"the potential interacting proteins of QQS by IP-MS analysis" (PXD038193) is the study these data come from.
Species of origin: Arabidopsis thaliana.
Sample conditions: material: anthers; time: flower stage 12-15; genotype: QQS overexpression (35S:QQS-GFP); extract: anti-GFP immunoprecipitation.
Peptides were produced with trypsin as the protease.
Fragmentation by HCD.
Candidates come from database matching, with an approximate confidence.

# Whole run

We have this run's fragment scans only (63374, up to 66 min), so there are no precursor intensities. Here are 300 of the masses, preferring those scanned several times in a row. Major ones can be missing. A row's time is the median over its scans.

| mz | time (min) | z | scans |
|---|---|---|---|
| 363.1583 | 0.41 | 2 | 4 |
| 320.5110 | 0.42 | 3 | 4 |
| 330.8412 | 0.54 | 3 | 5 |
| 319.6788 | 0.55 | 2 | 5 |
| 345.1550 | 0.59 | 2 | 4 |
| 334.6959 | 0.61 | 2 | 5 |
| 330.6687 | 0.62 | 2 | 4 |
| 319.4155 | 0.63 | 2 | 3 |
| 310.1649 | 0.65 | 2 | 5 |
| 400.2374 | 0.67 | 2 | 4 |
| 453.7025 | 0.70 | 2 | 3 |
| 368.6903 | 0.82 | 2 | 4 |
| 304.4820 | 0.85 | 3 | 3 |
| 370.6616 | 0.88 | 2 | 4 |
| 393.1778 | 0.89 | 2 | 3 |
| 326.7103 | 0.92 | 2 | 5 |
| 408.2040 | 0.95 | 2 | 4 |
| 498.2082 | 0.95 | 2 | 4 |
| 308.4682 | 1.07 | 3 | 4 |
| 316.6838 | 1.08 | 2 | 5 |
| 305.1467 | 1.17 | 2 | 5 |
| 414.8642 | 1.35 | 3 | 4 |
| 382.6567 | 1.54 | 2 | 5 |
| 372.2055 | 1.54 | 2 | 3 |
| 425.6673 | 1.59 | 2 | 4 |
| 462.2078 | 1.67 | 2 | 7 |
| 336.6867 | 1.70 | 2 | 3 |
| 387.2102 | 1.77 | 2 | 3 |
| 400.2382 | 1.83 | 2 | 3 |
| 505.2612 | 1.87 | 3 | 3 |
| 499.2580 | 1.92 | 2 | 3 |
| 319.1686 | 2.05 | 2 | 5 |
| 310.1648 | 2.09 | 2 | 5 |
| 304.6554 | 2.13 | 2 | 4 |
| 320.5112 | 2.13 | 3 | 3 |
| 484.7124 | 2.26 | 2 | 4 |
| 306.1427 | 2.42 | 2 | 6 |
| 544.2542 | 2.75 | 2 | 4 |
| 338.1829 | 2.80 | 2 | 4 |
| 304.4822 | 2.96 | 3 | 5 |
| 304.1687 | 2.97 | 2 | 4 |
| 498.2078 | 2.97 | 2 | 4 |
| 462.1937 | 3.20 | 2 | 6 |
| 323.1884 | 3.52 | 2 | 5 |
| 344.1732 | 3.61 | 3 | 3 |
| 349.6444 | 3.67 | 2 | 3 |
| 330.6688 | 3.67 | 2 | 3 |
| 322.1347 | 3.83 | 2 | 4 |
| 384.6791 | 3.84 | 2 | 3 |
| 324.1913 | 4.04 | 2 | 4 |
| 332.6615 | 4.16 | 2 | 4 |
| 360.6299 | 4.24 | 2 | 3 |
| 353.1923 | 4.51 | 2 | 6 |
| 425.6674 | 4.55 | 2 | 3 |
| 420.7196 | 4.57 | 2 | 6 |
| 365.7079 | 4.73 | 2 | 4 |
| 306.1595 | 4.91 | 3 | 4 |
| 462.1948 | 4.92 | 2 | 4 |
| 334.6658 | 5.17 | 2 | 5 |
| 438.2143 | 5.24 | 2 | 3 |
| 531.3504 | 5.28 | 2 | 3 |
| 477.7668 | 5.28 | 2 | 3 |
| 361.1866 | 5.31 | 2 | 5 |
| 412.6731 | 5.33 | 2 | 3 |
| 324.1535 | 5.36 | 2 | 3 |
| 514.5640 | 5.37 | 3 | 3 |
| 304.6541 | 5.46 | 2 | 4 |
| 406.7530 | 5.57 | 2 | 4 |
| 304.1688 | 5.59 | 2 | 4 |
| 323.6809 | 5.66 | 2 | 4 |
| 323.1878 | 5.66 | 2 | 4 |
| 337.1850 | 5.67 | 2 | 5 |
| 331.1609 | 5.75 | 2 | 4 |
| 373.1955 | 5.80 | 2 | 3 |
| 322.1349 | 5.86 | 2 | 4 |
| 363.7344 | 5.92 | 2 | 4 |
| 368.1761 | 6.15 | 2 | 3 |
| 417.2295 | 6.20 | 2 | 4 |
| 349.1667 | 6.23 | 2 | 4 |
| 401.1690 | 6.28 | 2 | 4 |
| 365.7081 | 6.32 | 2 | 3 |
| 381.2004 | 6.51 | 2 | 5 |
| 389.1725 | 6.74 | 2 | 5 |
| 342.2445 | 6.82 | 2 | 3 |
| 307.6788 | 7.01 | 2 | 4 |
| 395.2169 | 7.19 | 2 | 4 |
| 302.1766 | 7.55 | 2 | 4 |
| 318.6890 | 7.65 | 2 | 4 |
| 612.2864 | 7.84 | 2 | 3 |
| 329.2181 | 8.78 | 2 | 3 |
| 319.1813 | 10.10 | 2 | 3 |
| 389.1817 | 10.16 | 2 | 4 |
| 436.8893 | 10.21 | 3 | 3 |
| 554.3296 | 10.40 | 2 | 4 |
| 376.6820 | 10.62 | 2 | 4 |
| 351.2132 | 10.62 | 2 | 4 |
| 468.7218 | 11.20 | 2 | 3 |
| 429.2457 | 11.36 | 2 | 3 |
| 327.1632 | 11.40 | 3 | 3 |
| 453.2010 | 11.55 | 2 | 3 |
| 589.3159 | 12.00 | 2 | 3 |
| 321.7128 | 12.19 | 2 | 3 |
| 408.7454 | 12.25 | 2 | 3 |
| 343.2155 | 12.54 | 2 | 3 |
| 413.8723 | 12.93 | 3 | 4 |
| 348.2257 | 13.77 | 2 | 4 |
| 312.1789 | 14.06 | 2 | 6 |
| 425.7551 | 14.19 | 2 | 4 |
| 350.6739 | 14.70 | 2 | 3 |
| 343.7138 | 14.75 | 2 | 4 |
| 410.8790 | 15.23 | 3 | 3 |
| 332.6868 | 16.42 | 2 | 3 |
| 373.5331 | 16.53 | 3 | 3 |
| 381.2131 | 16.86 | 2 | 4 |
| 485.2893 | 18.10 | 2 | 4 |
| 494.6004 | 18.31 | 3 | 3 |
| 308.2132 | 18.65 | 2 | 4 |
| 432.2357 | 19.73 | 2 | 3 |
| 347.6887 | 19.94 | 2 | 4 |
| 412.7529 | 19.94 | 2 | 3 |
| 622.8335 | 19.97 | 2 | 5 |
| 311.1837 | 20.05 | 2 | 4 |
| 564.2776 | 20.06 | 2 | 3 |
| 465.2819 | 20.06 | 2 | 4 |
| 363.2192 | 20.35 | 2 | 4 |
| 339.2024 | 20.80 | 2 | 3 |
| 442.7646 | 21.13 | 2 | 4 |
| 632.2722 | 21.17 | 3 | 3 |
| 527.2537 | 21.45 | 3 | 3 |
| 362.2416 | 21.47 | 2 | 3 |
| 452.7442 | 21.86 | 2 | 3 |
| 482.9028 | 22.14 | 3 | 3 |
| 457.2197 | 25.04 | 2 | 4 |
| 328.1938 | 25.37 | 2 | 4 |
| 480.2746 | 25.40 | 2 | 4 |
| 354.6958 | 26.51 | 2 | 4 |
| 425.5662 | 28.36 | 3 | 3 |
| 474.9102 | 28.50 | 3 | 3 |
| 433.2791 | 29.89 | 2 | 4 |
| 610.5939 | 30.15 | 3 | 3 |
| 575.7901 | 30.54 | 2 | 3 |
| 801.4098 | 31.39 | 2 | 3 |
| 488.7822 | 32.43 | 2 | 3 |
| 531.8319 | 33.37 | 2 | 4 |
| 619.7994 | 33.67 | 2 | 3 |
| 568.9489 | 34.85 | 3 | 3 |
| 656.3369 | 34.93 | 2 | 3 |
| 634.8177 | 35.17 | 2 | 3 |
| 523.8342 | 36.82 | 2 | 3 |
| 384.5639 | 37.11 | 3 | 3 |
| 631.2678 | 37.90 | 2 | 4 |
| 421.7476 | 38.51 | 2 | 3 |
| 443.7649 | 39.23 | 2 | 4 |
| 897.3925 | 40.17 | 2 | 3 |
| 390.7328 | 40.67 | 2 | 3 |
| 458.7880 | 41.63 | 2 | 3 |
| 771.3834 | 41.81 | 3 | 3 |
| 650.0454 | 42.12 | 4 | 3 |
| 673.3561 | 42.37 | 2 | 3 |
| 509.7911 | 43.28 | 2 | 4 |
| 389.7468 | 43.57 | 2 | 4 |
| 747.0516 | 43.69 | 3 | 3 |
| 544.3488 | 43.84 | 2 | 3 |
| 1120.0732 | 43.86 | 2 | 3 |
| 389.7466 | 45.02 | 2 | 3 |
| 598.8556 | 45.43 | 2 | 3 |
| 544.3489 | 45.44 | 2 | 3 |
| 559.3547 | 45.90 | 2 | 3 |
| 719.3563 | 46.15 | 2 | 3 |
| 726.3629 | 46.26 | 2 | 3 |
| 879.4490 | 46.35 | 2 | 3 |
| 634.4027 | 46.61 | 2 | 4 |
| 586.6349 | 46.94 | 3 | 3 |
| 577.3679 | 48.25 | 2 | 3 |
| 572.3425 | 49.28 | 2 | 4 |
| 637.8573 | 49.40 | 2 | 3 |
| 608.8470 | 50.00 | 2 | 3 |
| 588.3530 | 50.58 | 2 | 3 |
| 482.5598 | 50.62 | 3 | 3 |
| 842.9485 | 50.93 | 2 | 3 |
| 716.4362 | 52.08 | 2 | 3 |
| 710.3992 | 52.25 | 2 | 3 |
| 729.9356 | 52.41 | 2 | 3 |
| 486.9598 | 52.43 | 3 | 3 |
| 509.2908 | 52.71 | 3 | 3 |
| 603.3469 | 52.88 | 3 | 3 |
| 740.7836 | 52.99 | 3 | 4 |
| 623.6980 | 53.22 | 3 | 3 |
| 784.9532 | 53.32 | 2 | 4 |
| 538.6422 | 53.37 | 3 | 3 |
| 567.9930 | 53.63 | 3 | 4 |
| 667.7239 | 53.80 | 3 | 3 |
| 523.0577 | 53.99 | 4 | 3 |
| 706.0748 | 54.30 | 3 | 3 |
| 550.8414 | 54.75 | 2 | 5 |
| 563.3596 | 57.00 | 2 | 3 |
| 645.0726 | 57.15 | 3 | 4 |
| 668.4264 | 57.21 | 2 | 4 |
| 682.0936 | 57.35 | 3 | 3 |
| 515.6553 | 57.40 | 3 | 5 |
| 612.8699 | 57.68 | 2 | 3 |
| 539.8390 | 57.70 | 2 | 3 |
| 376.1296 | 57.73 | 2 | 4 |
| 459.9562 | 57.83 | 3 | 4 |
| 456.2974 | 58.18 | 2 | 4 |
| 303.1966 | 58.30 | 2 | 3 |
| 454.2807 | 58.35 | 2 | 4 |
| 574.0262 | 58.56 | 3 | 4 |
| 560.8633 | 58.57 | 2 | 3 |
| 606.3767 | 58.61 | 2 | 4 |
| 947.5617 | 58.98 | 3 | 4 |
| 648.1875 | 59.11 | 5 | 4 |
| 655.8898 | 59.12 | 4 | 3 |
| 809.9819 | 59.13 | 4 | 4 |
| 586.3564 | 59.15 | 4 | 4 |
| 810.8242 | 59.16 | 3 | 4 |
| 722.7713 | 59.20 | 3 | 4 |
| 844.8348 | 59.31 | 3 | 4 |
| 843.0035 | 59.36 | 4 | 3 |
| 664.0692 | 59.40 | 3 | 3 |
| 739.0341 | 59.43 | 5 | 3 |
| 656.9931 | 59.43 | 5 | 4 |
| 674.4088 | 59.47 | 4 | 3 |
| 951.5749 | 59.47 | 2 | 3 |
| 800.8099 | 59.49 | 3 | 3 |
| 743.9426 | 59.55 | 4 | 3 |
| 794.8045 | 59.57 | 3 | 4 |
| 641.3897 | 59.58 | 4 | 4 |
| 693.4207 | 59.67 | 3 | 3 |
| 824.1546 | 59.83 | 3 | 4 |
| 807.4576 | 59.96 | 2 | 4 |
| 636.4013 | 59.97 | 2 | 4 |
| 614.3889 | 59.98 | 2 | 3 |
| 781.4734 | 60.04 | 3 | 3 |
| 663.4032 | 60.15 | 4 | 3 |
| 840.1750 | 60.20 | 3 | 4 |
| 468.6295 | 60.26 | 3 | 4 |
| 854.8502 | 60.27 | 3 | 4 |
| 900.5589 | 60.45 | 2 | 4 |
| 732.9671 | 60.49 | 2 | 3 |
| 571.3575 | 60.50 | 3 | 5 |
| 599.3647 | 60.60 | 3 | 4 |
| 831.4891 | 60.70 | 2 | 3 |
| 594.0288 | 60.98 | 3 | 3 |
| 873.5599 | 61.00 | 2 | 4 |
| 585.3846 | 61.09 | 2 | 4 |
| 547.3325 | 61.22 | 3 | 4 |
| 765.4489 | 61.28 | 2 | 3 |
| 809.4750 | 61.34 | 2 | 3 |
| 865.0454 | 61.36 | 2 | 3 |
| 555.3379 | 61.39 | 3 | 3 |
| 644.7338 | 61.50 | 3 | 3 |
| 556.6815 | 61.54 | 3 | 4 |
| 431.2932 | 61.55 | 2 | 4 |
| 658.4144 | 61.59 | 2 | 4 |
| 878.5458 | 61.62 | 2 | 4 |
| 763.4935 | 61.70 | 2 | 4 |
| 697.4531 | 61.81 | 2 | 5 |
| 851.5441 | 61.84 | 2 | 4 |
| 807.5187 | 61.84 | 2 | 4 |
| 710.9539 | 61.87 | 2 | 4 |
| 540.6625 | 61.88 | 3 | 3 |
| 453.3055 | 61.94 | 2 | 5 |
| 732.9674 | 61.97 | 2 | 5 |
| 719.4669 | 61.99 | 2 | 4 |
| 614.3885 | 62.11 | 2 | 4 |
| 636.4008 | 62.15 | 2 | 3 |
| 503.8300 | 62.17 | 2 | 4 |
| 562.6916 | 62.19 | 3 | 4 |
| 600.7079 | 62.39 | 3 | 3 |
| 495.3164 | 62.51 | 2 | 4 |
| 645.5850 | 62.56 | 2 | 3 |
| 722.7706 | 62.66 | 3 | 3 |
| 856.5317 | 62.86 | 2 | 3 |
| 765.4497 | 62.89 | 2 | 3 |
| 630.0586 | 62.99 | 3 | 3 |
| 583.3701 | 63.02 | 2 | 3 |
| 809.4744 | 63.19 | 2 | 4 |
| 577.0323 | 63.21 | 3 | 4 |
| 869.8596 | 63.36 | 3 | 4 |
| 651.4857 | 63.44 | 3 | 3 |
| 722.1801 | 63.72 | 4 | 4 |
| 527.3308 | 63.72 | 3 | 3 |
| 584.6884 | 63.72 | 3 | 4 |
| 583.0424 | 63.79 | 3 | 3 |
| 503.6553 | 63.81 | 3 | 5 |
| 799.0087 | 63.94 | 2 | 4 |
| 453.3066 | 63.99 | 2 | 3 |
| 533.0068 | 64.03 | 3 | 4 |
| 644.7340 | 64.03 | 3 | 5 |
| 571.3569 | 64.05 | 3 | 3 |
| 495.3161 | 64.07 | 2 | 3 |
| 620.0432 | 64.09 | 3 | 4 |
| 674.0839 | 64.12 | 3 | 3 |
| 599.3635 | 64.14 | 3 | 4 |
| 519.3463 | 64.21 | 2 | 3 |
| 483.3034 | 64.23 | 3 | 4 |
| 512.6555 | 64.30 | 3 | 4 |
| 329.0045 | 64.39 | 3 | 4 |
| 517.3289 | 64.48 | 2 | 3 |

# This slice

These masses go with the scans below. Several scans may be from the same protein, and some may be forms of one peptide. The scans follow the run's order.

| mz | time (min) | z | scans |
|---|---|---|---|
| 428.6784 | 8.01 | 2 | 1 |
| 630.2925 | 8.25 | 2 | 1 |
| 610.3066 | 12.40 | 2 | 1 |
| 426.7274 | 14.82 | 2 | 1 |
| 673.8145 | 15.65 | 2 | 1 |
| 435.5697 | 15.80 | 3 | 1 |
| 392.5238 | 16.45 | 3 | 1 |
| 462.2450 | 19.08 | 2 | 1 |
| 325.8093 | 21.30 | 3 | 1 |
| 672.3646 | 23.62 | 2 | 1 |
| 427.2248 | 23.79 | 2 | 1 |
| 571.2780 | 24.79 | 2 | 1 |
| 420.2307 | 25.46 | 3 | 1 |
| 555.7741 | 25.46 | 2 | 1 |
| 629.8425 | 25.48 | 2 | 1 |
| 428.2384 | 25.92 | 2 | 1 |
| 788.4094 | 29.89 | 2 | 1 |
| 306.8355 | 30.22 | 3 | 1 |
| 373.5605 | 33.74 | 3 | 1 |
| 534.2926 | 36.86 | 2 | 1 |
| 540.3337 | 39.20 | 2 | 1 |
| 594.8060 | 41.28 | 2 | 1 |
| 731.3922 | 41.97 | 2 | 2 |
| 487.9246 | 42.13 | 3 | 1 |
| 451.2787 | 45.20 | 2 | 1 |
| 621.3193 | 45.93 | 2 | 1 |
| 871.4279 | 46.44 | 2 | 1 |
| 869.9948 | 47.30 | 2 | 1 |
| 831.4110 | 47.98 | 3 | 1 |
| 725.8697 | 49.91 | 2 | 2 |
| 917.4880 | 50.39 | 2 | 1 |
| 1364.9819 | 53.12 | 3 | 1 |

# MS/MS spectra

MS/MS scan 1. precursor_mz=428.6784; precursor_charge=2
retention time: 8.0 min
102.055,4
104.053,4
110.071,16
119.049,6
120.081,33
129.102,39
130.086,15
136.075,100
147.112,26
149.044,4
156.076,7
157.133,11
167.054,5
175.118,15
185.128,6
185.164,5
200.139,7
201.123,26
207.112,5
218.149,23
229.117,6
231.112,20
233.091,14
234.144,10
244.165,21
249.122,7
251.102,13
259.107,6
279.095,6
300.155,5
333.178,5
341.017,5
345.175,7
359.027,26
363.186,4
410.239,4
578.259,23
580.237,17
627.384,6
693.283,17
What each peak is: 147.112 is y1 +K | 218.149 is y2 +A | 333.178 is y3 +D | 578.259 is y6 +GGM | 693.283 is y7 +D | 279.095 is b2 +YD | 129.102 is y1-H2O | 130.086 is y1-NH3 | 200.139 is y2-H2O | 201.123 is y2-NH3 | 251.102 is a2 | 104.053 is Imm-M | 136.075 is Imm-Y
Proposed peptides:
* YDGGMDAK [99%]

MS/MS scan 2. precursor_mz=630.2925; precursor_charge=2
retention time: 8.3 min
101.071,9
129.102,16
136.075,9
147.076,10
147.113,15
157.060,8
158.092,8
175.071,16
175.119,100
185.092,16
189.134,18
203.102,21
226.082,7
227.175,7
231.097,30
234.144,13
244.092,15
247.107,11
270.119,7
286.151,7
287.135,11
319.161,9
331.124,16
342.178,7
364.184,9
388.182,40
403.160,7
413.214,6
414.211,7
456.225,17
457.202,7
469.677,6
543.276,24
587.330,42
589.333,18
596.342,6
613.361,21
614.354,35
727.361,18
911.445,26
What each peak is: 147.113 is y1 +K | 543.276 is y5 | 727.361 is y7 +PS | 364.184 is y7^2 | 911.445 is y9 +PS | 456.225 is y9^2 | 175.071 is b2 +SS | 129.102 is y1-H2O | 157.060 is b2-H2O | 244.092 is b3-H2O | 331.124 is b4-H2O | 147.076 is a2
Proposed peptides:
* SSSSPSPSPPSDK [90%]

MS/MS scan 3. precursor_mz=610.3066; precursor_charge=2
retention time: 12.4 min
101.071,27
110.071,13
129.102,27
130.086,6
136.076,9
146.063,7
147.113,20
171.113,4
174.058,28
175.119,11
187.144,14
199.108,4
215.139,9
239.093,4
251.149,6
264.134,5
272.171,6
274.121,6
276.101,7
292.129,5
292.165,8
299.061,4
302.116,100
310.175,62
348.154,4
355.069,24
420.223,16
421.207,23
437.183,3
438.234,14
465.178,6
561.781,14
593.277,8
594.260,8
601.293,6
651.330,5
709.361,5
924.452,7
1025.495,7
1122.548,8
What each peak is: 175.119 is y1 +R | 709.361 is y6 | 924.452 is y8 +SQ | 1025.495 is y9 +T | 1122.548 is y10 +P | 561.781 is y10^2 | 601.293 is precursor-H2O^2 | 101.071 is Imm-Q | 136.076 is Imm-Y
Proposed peptides:
* PPTSQYVNASR [90%]

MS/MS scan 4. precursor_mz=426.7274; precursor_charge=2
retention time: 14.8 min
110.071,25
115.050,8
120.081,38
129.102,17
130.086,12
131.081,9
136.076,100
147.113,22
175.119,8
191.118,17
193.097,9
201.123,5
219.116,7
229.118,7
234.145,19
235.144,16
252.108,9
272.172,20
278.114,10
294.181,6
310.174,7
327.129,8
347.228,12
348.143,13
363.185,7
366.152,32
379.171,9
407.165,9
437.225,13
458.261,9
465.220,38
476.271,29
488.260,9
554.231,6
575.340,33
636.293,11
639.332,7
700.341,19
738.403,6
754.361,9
What each peak is: 147.113 is y1 +K | 234.145 is y2 +S | 347.228 is y3 +L | 476.271 is y4 +E | 575.340 is y5 +V | 738.403 is y6 +Y | 115.050 is b2 +GG | 278.114 is b3 +Y | 129.102 is y1-H2O | 130.086 is y1-NH3 | 458.261 is y4-H2O | 136.076 is Imm-Y
Proposed peptides:
* GGYVELSK [99%]

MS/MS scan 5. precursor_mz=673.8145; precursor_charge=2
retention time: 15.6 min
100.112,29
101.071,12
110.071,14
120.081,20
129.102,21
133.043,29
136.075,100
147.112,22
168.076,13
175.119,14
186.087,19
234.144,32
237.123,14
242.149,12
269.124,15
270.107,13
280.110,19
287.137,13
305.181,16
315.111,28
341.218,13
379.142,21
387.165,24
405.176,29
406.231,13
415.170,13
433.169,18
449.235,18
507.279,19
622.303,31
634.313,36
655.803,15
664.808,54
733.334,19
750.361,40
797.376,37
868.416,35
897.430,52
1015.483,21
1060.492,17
What each peak is: 147.112 is y1 +K | 234.144 is y2 +S | 305.181 is y3 +A | 406.231 is y4 +T | 507.279 is y5 +T | 622.303 is y6 +D | 750.361 is y7 +Q | 897.430 is y8 +F | 1060.492 is y9 +Y | 186.087 is b2 +QG | 287.137 is b3 +T | 129.102 is y1-H2O | 733.334 is y7-NH3 | 168.076 is b2-H2O | 269.124 is b3-H2O | 270.107 is b3-NH3 | 433.169 is b4-NH3 | 101.071 is a1 | 664.808 is precursor-H2O^2 | 120.081 is Imm-F | 136.075 is Imm-Y
Proposed peptides:
* QGTYFQDTTASK [99%]

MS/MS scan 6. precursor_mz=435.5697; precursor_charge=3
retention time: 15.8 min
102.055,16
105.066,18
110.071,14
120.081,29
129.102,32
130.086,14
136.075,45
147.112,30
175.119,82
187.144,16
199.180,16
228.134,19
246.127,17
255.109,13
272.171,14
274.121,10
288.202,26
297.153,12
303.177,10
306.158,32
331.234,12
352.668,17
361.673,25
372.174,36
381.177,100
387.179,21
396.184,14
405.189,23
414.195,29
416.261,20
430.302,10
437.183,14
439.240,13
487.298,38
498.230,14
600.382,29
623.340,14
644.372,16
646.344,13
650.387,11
What each peak is: 147.112 is y1 +K | 331.234 is y3 +AL | 430.302 is y4 +V | 650.387 is y6 +GY | 439.240 is b5 | 129.102 is y1-H2O | 130.086 is y1-NH3 | 102.055 is Imm-E | 136.075 is Imm-Y
Proposed peptides:
* RPGAGSEGYVALK [90%]

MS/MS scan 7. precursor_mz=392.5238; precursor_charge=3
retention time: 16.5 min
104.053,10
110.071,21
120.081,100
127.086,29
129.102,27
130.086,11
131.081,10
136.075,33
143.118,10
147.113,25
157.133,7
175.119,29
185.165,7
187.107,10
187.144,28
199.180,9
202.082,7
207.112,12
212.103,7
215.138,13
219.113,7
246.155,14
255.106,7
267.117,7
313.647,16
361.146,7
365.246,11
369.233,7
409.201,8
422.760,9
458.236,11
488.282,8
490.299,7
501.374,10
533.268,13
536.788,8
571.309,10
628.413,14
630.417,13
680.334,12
What each peak is: 175.119 is y1 +R | 246.155 is y2 +A | 533.268 is y5 +SEA | 680.334 is y6 +F | 409.201 is y7^2 +H | 110.071 is Imm-H | 120.081 is Imm-F
Proposed peptides:
* FPNHFSEAAR [99%]

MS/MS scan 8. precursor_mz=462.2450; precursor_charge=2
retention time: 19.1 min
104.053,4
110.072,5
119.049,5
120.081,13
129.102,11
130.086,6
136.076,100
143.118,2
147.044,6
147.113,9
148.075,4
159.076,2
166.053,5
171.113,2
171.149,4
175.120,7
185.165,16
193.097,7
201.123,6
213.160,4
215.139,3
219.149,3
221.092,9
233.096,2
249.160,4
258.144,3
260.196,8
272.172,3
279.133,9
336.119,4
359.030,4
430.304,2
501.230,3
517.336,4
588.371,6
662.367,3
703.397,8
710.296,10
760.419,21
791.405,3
What each peak is: 147.113 is y1 +K | 260.196 is y2 +L | 430.304 is y4 +GI | 517.336 is y5 +S | 588.371 is y6 +A | 703.397 is y7 +D | 760.419 is y8 +G | 221.092 is b2 +YG | 336.119 is b3 +D | 129.102 is y1-H2O | 130.086 is y1-NH3 | 193.097 is a2 | 143.118 is int. GI-CO | 159.076 is int. AS | 171.113 is int. GI | 258.144 is int. SGI | 136.076 is Imm-Y
Proposed peptides:
* YGDASGILK [99%]

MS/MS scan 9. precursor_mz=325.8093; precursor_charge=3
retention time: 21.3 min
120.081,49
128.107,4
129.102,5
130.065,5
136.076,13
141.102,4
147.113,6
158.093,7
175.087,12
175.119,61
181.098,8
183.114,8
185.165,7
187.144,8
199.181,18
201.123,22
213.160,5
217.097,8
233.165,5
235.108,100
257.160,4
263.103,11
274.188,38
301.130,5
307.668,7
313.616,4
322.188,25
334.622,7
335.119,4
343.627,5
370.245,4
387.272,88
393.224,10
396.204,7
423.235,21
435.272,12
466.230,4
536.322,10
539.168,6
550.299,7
What each peak is: no assignments
Proposed peptides: no confident match

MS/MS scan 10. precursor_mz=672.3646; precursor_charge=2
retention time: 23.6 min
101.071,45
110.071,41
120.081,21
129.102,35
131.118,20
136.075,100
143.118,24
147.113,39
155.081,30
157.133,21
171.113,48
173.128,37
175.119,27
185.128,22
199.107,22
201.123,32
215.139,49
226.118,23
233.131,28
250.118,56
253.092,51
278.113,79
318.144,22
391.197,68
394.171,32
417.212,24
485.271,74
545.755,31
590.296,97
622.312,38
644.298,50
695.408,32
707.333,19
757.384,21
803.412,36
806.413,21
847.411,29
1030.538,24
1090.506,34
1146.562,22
What each peak is: 147.113 is y1 +K | 394.171 is y3 +SC(+57.02) | 590.296 is y5 +PV | 803.412 is y7 +NV | 1030.538 is y9 +NL | 185.128 is b2 +LA | 129.102 is y1-H2O | 157.133 is a2 | 101.071 is Imm-Q
Proposed peptides:
* LAQNLNVPVSC(+57.02)K picked at isotope +1 [90%]

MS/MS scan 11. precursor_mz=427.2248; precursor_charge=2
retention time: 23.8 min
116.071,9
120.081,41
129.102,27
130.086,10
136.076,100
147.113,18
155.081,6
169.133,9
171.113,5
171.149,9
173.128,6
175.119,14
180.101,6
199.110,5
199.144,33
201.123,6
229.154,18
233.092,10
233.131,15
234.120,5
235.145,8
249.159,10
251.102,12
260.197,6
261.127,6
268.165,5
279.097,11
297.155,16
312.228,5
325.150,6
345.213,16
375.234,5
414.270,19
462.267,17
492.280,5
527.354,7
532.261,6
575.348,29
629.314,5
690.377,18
What each peak is: 175.119 is y1 +R | 375.234 is y3 +SI | 462.267 is y4 +S | 575.348 is y5 +L | 690.377 is y6 +D | 279.097 is b2 +YD | 251.102 is a2 | 136.076 is Imm-Y
Proposed peptides:
* YDLSSIR [95%]

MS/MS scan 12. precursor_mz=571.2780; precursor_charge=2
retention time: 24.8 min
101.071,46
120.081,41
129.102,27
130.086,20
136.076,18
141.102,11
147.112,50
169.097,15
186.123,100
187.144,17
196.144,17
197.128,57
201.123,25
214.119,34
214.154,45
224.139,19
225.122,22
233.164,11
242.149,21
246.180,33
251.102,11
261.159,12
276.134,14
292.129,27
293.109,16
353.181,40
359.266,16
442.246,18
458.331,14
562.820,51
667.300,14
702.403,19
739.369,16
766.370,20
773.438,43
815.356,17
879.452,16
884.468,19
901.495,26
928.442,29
What each peak is: 147.112 is y1 +K | 815.356 is y7 | 928.442 is y8 +I | 214.119 is b2 +NV | 129.102 is y1-H2O | 130.086 is y1-NH3 | 201.123 is y2-NH3 | 186.123 is a2 | 136.076 is Imm-Y
Proposed peptides:
* NVIDSMTYAK [90%]
Further peaks fit a co-eluting peptide: QLQAEDVIVK (2+, m/z 571.83): 242.149 is b2 | 246.180 is y2 | 359.266 is y3 | 458.331 is y4 | 702.403 is y6 | 773.438 is y7 | 901.495 is y8

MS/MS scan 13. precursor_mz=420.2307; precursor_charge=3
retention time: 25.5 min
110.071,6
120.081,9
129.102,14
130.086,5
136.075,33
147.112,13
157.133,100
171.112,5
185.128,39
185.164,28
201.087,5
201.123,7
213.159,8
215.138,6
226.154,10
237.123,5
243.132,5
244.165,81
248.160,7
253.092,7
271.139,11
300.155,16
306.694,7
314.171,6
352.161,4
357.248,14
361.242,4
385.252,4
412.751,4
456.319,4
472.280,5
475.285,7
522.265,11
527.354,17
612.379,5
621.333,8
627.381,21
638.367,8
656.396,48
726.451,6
What each peak is: 147.112 is y1 +K | 248.160 is y2 +T | 361.242 is y3 +L | 475.285 is y4 +N | 352.161 is b3 +VDH | 522.265 is b5 +LG | 621.333 is b6 +V | 129.102 is y1-H2O | 130.086 is y1-NH3 | 110.071 is Imm-H | 136.075 is Imm-Y
Proposed peptides:
* VDHLGVYNLTK [99%]

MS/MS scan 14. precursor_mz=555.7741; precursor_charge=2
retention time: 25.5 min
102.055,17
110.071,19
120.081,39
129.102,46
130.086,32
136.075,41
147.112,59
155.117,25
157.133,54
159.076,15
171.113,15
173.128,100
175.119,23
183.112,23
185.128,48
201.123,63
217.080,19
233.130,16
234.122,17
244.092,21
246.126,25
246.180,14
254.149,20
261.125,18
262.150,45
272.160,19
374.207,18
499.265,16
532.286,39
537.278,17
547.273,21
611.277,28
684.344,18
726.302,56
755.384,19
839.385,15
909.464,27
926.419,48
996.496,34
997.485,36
What each peak is: 175.119 is y1 +R | 262.150 is y2 +S | 611.277 is y5 +SFD | 726.302 is y6 +D | 839.385 is y7 +I | 926.419 is y8 +S | 185.128 is b2 +LA | 272.160 is b3 +S | 254.149 is b3-H2O | 157.133 is a2 | 120.081 is Imm-F
Proposed peptides:
* LASIDSFDSR [99%]

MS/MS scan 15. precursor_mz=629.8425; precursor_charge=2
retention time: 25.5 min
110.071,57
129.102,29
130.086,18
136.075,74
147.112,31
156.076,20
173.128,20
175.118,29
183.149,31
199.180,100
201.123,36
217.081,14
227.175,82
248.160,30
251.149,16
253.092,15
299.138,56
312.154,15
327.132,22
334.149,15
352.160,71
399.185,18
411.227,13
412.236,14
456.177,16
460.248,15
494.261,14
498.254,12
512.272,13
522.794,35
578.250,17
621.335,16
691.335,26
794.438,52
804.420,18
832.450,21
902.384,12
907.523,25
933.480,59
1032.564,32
The same neutral mass as scan 13, at another charge and at about the same time. Recurring here: that scan's b3, b6, y1 and y2.
What each peak is: 147.112 is y1 +K | 248.160 is y2 +T | 794.438 is y7 | 907.523 is y8 +L | 522.794 is y9^2 +H | 352.160 is b3 +VDH | 621.335 is b6 +LGV | 129.102 is y1-H2O | 130.086 is y1-NH3 | 334.149 is b3-H2O | 110.071 is Imm-H | 136.075 is Imm-Y
Proposed peptides:
* VDHLGVYNLTK [99%]

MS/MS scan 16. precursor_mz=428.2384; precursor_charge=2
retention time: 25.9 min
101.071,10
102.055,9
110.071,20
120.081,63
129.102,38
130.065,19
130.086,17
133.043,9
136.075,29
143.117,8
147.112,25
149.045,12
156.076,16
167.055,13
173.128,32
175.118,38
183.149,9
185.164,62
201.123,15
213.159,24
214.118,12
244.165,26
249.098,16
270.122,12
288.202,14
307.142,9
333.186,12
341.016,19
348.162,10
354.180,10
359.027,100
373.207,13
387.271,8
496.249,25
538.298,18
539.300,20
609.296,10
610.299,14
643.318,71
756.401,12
What each peak is: 175.118 is y1 +R | 333.186 is y3 +TG | 496.249 is y4 +Y | 643.318 is y5 +F | 756.401 is y6 +L | 213.159 is b2 +VL | 185.164 is a2 | 120.081 is Imm-F | 136.075 is Imm-Y
Proposed peptides:
* VLFYTGR [99%]

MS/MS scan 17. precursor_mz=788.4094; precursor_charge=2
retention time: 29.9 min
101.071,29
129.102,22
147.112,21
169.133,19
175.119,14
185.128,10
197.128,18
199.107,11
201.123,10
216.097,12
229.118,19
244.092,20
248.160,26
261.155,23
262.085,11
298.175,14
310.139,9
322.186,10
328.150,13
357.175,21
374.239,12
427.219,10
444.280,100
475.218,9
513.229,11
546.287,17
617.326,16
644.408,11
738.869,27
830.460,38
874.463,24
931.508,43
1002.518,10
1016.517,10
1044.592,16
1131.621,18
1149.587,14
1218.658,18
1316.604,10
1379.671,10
What each peak is: 147.112 is y1 +K | 261.155 is y2 +N | 374.239 is y3 +I | 546.287 is y5 +GD | 617.326 is y6 +A | 874.463 is y9 +GTV | 1002.518 is y10 +Q | 1149.587 is y11 +F | 1379.671 is y13 +TE | 738.869 is y14^2 +P | 197.128 is b2 +VP | 298.175 is b3 +T | 427.219 is b4 +E | 129.102 is y1-H2O | 169.133 is a2 | 244.092 is int. AGD | 310.139 is int. PTE-H2O | 328.150 is int. PTE | 357.175 is int. AGDI | 475.218 is int. PTEF | 101.071 is Imm-Q
Proposed peptides:
* VPTEFQGTVAGDINK [90%]

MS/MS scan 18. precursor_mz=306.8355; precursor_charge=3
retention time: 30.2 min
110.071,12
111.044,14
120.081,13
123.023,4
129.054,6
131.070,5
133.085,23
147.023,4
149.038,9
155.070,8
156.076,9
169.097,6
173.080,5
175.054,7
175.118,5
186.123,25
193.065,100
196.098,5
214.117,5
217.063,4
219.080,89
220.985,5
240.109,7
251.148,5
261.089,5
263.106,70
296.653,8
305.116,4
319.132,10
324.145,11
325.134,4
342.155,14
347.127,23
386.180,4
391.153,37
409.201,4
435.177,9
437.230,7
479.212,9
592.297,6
What each peak is: 156.076 is y1 +H | 342.155 is y2 +W | 479.212 is y3 +H | 240.109 is y3^2 | 592.297 is y4 +L | 296.653 is y4^2 | 324.145 is y2-H2O | 110.071 is Imm-H
Proposed peptides:
* LNVLHWH [70%]

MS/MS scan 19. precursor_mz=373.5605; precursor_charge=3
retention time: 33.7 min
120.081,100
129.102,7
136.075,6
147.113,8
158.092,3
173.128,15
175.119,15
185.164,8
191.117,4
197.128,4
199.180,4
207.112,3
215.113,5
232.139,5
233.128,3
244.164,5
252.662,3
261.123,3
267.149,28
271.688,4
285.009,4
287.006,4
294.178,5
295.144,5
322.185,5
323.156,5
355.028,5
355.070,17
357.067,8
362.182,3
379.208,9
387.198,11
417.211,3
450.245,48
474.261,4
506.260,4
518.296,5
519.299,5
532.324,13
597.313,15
What each peak is: 175.119 is y1 +R | 232.139 is y2 +G | 474.261 is y4 +LE | 294.178 is y5^2 +L | 322.185 is b3 +HAI | 532.324 is b5 +PI | 158.092 is y1-NH3 | 215.113 is y2-NH3
Proposed peptides:
* HAIPILLEGR [90%]

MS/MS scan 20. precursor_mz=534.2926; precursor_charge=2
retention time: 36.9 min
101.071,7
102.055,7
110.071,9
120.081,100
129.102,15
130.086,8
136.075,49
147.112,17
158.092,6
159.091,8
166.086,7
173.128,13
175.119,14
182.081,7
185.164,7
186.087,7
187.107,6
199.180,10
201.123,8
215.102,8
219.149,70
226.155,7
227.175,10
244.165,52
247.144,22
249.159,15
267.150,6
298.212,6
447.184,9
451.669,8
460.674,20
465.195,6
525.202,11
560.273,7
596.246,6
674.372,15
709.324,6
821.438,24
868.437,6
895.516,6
What each peak is: 147.112 is y1 +K | 244.165 is y2 +P | 674.372 is y6 | 821.438 is y7 +F | 247.144 is b2 +VF | 129.102 is y1-H2O | 130.086 is y1-NH3 | 226.155 is y2-H2O | 219.149 is a2 | 173.128 is int. SI-CO | 201.123 is int. SI | 465.195 is int. FTES | 102.055 is Imm-E | 120.081 is Imm-F
Proposed peptides:
* VFFTESIPK [99%]

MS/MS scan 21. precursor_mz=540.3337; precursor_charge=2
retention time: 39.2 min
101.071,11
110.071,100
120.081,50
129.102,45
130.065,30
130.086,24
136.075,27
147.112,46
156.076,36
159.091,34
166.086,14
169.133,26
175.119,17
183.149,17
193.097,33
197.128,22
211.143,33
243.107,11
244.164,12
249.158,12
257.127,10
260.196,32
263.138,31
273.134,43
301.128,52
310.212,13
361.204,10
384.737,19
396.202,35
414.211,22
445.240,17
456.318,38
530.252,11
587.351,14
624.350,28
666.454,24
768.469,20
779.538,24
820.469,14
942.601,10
What each peak is: 147.112 is y1 +K | 260.196 is y2 +I | 456.318 is y4 +PV | 666.454 is y6 +PL | 779.538 is y7 +L | 942.601 is y8 +Y | 301.128 is b2 +HY | 414.211 is b3 +L | 624.350 is b5 +PL | 361.204 is b6^2 +P | 820.469 is b7 +V | 129.102 is y1-H2O | 130.086 is y1-NH3 | 396.202 is b3-H2O | 273.134 is a2 | 169.133 is int. PV-CO | 183.149 is int. LP-CO | 197.128 is int. PV | 211.143 is int. LP | 310.212 is int. LPV | 110.071 is Imm-H | 136.075 is Imm-Y
Proposed peptides:
* HYLPLPVIK [99%]

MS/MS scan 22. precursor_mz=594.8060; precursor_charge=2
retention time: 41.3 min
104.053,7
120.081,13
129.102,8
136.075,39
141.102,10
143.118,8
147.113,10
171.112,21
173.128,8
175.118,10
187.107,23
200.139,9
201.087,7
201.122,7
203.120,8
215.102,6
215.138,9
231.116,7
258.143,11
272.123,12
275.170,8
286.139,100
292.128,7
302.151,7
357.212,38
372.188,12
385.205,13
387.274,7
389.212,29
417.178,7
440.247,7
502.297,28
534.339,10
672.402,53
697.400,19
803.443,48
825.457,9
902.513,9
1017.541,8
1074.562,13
What each peak is: 175.118 is y1 +R | 387.274 is y3 +VL | 534.339 is y4 +F | 697.400 is y5 +Y | 825.457 is y6 +Q | 201.087 is b2 +EA | 120.081 is Imm-F | 136.075 is Imm-Y
Proposed peptides:
* EAYQYFVLR [99%]
Further peaks fit a co-eluting peptide: LGDVMGILNQK (2+, m/z 594.33): 147.113 is y1 | 171.112 is b2 | 275.170 is y2 | 286.139 is b3 | 385.205 is b4 | 389.212 is y3 | 502.297 is y4 | 672.402 is y6 | 803.443 is y7 | 902.513 is y8 | 1017.541 is y9 | 1074.562 is y10

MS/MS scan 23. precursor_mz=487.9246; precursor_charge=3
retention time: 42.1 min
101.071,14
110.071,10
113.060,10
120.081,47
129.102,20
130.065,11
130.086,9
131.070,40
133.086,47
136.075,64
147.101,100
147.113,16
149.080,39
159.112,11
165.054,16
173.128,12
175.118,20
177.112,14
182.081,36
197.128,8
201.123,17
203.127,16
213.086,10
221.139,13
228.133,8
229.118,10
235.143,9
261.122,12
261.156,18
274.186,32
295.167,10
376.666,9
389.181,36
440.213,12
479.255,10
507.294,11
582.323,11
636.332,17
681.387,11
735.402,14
What each peak is: 147.113 is y1 +K | 261.156 is y2 +N | 507.294 is y4 +FV | 636.332 is y5 +E | 735.402 is y6 +V | 213.086 is b2 +PD | 440.213 is b4 +VQ | 129.102 is y1-H2O | 130.086 is y1-NH3 | 101.071 is Imm-Q | 120.081 is Imm-F
Proposed peptides:
* PDVQSTVVEFVNK [99%]

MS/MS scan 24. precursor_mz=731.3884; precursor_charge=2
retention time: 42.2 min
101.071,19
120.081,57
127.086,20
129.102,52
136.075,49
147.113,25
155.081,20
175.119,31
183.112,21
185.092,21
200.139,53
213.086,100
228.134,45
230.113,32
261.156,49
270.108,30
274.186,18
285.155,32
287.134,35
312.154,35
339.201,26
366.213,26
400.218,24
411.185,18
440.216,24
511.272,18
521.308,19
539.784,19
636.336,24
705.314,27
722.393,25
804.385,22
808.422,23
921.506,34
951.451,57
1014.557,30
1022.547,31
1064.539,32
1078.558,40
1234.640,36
The same neutral mass as scan 23, in a different charge state and at about the same time. Recurring here: scan 23's b2, b4, y1, y2 and y5.
What each peak is: 147.113 is y1 +K | 261.156 is y2 +N | 636.336 is y5 +EFV | 1022.547 is y9 | 213.086 is b2 +PD | 312.154 is b3 +V | 440.216 is b4 +Q | 129.102 is y1-H2O | 808.422 is b8-H2O | 185.092 is a2 | 101.071 is Imm-Q | 120.081 is Imm-F
Proposed peptides:
* PDVQSTVVEFVNK [90%]

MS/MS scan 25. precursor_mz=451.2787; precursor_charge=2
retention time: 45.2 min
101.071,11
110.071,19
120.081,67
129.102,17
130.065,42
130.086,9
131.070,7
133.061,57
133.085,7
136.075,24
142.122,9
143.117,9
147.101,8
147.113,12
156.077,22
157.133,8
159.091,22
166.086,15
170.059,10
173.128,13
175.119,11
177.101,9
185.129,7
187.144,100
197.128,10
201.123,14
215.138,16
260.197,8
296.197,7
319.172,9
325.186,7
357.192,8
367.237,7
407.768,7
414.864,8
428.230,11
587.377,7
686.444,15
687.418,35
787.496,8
What each peak is: 147.113 is y1 +K | 260.197 is y2 +L | 687.418 is y6 | 215.138 is b2 +TI | 129.102 is y1-H2O | 130.086 is y1-NH3 | 197.128 is b2-H2O | 367.237 is b4-H2O | 187.144 is a2 | 357.192 is int. GLW | 428.230 is int. GLWA | 159.091 is Imm-W
Proposed peptides:
* TIGLWALK [90%]

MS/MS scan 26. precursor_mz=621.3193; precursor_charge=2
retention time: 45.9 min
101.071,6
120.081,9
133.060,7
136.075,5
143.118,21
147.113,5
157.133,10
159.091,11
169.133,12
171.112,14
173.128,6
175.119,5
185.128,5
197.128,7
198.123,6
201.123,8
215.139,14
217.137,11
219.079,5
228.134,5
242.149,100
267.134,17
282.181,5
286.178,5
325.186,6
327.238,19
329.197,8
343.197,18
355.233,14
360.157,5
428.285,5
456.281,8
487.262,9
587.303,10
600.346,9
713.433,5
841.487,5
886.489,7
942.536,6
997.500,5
What each peak is: 147.113 is y1 +K | 997.500 is y8 | 360.157 is b3 +LMD | 217.137 is a2 | 136.075 is Imm-Y | 159.091 is Imm-W
Proposed peptides:
* LMDVIYSWSK [40%]

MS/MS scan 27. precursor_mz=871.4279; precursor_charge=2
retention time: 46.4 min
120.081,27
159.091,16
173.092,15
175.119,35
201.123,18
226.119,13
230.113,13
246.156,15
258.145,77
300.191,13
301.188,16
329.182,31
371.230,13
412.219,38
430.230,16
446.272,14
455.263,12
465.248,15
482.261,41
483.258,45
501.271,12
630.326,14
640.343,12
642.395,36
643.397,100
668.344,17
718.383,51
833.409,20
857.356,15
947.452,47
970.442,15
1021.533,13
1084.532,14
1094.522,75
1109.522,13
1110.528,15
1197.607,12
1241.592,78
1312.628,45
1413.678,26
What each peak is: 175.119 is y1 +R | 246.156 is y2 +A | 446.272 is y4 +SL | 718.383 is y7 +GNT | 833.409 is y8 +D | 947.452 is y9 +N | 1094.522 is y10 +F | 1241.592 is y11 +F | 1312.628 is y12 +A | 1413.678 is y13 +T | 258.145 is b3 +SGL | 329.182 is b4 +A | 430.230 is b5 +T | 501.271 is b6 +A | 412.219 is b5-H2O | 483.258 is b6-H2O | 630.326 is b7-H2O | 301.188 is a4 | 173.092 is int. AT | 201.123 is int. SL | 120.081 is Imm-F
Proposed peptides:
* SGLATAFFNDGNTSLAR [99%]

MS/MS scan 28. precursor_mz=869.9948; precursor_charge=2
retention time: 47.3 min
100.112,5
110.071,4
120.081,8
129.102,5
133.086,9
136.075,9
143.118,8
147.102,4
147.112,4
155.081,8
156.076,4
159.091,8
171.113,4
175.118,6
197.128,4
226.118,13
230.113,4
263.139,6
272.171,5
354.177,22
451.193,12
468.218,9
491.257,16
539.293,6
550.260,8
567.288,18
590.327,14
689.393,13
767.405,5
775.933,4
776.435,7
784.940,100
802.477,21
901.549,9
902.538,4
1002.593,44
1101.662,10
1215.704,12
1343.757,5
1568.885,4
What each peak is: 175.118 is y1 +R | 491.257 is y5 | 590.327 is y6 +V | 689.393 is y7 +V | 802.477 is y8 +L | 901.549 is y9 +V | 1002.593 is y10 +T | 1101.662 is y11 +V | 1215.704 is y12 +N | 1343.757 is y13 +Q | 1568.885 is y16 +PGA | 784.940 is y16^2 | 171.113 is b2 +AV | 775.933 is y16-H2O^2 | 776.435 is y16-NH3^2 | 143.118 is a2 | 155.081 is int. PG | 197.128 is int. VP | 226.118 is int. PGA | 230.113 is int. GAT | 354.177 is int. PGAQ | 468.218 is int. PGAQN | 567.288 is int. PGAQNV
Proposed peptides:
* AVPGAQNVTVLVVGATSR [99%]

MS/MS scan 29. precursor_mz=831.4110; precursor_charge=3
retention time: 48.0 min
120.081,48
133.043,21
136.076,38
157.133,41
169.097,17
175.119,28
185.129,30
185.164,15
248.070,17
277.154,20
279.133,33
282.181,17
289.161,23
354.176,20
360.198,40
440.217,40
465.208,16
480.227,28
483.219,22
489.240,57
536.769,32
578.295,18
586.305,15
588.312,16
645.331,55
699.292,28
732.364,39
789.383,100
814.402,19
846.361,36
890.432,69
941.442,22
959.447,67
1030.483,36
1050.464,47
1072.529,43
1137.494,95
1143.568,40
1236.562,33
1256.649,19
What each peak is: 175.119 is y1 +R | 289.161 is y2 +N | 360.198 is y3 +A | 489.240 is y4 +E | 588.312 is y5 +V | 645.331 is y6 +G | 732.364 is y7 +S | 789.383 is y8 +G | 890.432 is y9 +T | 1050.464 is y10 +C(+57.02) | 1137.494 is y11 +S | 1236.562 is y12 +V | 185.129 is b2 +AL | 282.181 is b3 +P | 1030.483 is b10 | 1143.568 is b11 +I | 1256.649 is b12 +L | 157.133 is a2 | 169.097 is int. PA | 248.070 is int. SC(+57.02) | 354.176 is int. PAGQ | 483.219 is int. PAGQE | 120.081 is Imm-F | 133.043 is Imm-C(cam)
Proposed peptides:
* ALPAGQETDFILVSC(+57.02)TGSGVEANR [99%]

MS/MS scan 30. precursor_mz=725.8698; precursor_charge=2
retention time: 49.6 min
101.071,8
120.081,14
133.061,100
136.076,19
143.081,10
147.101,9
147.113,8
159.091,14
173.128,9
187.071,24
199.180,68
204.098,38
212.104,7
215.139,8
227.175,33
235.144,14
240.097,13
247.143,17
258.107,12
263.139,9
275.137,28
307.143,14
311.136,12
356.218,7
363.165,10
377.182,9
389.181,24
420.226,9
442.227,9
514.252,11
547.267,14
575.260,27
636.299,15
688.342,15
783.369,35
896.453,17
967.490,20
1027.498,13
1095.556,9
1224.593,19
What each peak is: no assignments
Proposed peptides: not identified

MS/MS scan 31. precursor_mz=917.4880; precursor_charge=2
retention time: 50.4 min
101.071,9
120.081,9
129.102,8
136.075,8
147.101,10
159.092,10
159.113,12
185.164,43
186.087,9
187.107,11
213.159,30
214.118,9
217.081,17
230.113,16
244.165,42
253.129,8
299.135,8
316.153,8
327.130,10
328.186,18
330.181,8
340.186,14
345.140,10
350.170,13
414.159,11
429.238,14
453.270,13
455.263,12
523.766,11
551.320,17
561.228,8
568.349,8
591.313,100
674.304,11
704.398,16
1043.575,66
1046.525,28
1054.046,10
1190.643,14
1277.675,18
What each peak is: 244.165 is y2 +PK | 591.313 is y5 +PSY | 704.398 is y6 +I | 1043.575 is y9 +PLE | 1190.643 is y10 +F | 1277.675 is y11 +S | 213.159 is b2 +IV | 328.186 is b3 +D | 429.238 is b4 +T | 129.102 is y1-H2O | 185.164 is a2 | 217.081 is int. DT | 230.113 is int. TQ | 316.153 is int. VDT | 327.130 is int. DTQ-H2O | 340.186 is int. PLE | 345.140 is int. DTQ | 453.270 is int. PLEI | 101.071 is Imm-Q | 120.081 is Imm-F | 136.075 is Imm-Y
Proposed peptides:
* IVDTQSFPLEIPSYPK [99%]

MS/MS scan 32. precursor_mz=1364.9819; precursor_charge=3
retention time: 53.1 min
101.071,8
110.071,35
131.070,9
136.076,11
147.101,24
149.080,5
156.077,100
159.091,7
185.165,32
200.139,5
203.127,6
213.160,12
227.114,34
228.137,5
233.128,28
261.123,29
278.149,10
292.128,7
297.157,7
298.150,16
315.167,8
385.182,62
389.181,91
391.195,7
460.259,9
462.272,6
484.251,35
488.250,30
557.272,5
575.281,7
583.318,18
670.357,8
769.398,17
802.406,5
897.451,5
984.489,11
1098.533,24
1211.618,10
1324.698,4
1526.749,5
What each peak is: no assignments
Proposed peptides: unidentified

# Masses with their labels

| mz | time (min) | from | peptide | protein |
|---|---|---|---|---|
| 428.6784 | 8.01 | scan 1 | YDGGMDAK | HCF173 |
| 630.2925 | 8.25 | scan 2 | SSSSPSPSPPSDK | HCF173 |
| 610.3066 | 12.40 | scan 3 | PPTSQYVNASR | At1g30230 |
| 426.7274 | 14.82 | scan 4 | GGYVELSK | HCF173 |
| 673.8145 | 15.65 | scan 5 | QGTYFQDTTASK | HCF173 |
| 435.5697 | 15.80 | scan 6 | RPGAGSEGYVALK | PDPK1 |
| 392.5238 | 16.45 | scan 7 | FPNHFSEAAR | PDPK1 (or a close relative) |
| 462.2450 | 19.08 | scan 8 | YGDASGILK | HEXO3 |
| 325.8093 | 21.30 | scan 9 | no label | - |
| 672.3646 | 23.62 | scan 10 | LAQNLNVPVSC(+57.02)K picked at isotope +1 | - |
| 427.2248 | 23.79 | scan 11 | YDLSSIR | 4CL1 |
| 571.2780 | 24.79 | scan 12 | NVIDSMTYAK | HEXO3 |
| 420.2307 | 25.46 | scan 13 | VDHLGVYNLTK | HCF173 |
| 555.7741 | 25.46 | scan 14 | LASIDSFDSR | PDPK1 (or a close relative) |
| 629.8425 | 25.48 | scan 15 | VDHLGVYNLTK | HCF173 |
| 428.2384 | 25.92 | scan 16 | VLFYTGR | MEFG1 (or a close relative) |
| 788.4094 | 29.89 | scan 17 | VPTEFQGTVAGDINK | MEFG1 (or a close relative) |
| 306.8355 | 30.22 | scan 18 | LNVLHWH (uncertain) | HEXO3 (or a close relative), if the peptide is right |
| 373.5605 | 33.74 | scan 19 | HAIPILLEGR | RH37 |
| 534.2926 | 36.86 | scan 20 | VFFTESIPK | 4CL1 |
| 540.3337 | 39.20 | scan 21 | HYLPLPVIK | HEXO3 |
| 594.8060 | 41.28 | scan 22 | EAYQYFVLR | HEXO3 |
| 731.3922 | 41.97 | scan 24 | PDVQSTVVEFVNK | hypothetical protein (A0A7G2EKQ1) |
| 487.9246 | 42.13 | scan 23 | PDVQSTVVEFVNK | hypothetical protein (A0A7G2EKQ1) |
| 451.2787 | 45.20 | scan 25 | TIGLWALK | At5g39410 |
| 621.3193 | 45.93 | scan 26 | LMDVIYSWSK (only a guess) | HEN2, if the peptide is right |
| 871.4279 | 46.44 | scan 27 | SGLATAFFNDGNTSLAR | RH37 |
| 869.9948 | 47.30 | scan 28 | AVPGAQNVTVLVVGATSR | HCF173 |
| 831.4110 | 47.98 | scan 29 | ALPAGQETDFILVSC(+57.02)TGSGVEANR | HCF173 |
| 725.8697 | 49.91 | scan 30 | no label | - |
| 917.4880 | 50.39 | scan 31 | IVDTQSFPLEIPSYPK | HEXO3 |
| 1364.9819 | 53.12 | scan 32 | no label | - |

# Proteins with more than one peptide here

- Scans 1, 2, 4, 5, 13, 15, 28 and 29: 7 peptides of Protein HIGH CHLOROPHYLL FLUORESCENCE PHENOTYPE 173, chloroplastic (HCF173, Q8W4D6). These scans cover residues 48-60, 156-173, 248-258, 298-317, 336-343 and 460-483 of its 598 residues.
- Scans 6, 7 and 14: 3 peptides of 3-phosphoinositide-dependent protein kinase 1 (PDPK1, Q9XF67). These scans cover residues 271-280, 294-306 and 380-389 of its 491 residues. 2 of the peptides could also come from a close relative.
- Scans 8, 12, 21, 22 and 31: 5 peptides of Beta-hexosaminidase 3 (HEXO3, Q8L7S6). These scans cover residues 63-71, 194-212, 220-235 and 354-362 of its 535 residues. Scan 18 may belong here too.
- Scans 11 and 20: 2 peptides of 4-coumarate--CoA ligase 1 (4CL1, Q42524). These scans cover residues 318-324 and 534-542 of its 561 residues.
- Scans 16 and 17: 2 peptides of Elongation factor G-1, mitochondrial (MEFG1, Q9C641). These scans cover residues 85-91 and 668-682 of its 754 residues. Each could also come from a close relative.
- Scans 19 and 27: 2 peptides of DEAD-box ATP-dependent RNA helicase 37 (RH37, Q84W89). These scans cover residues 188-197 and 515-531 of its 633 residues.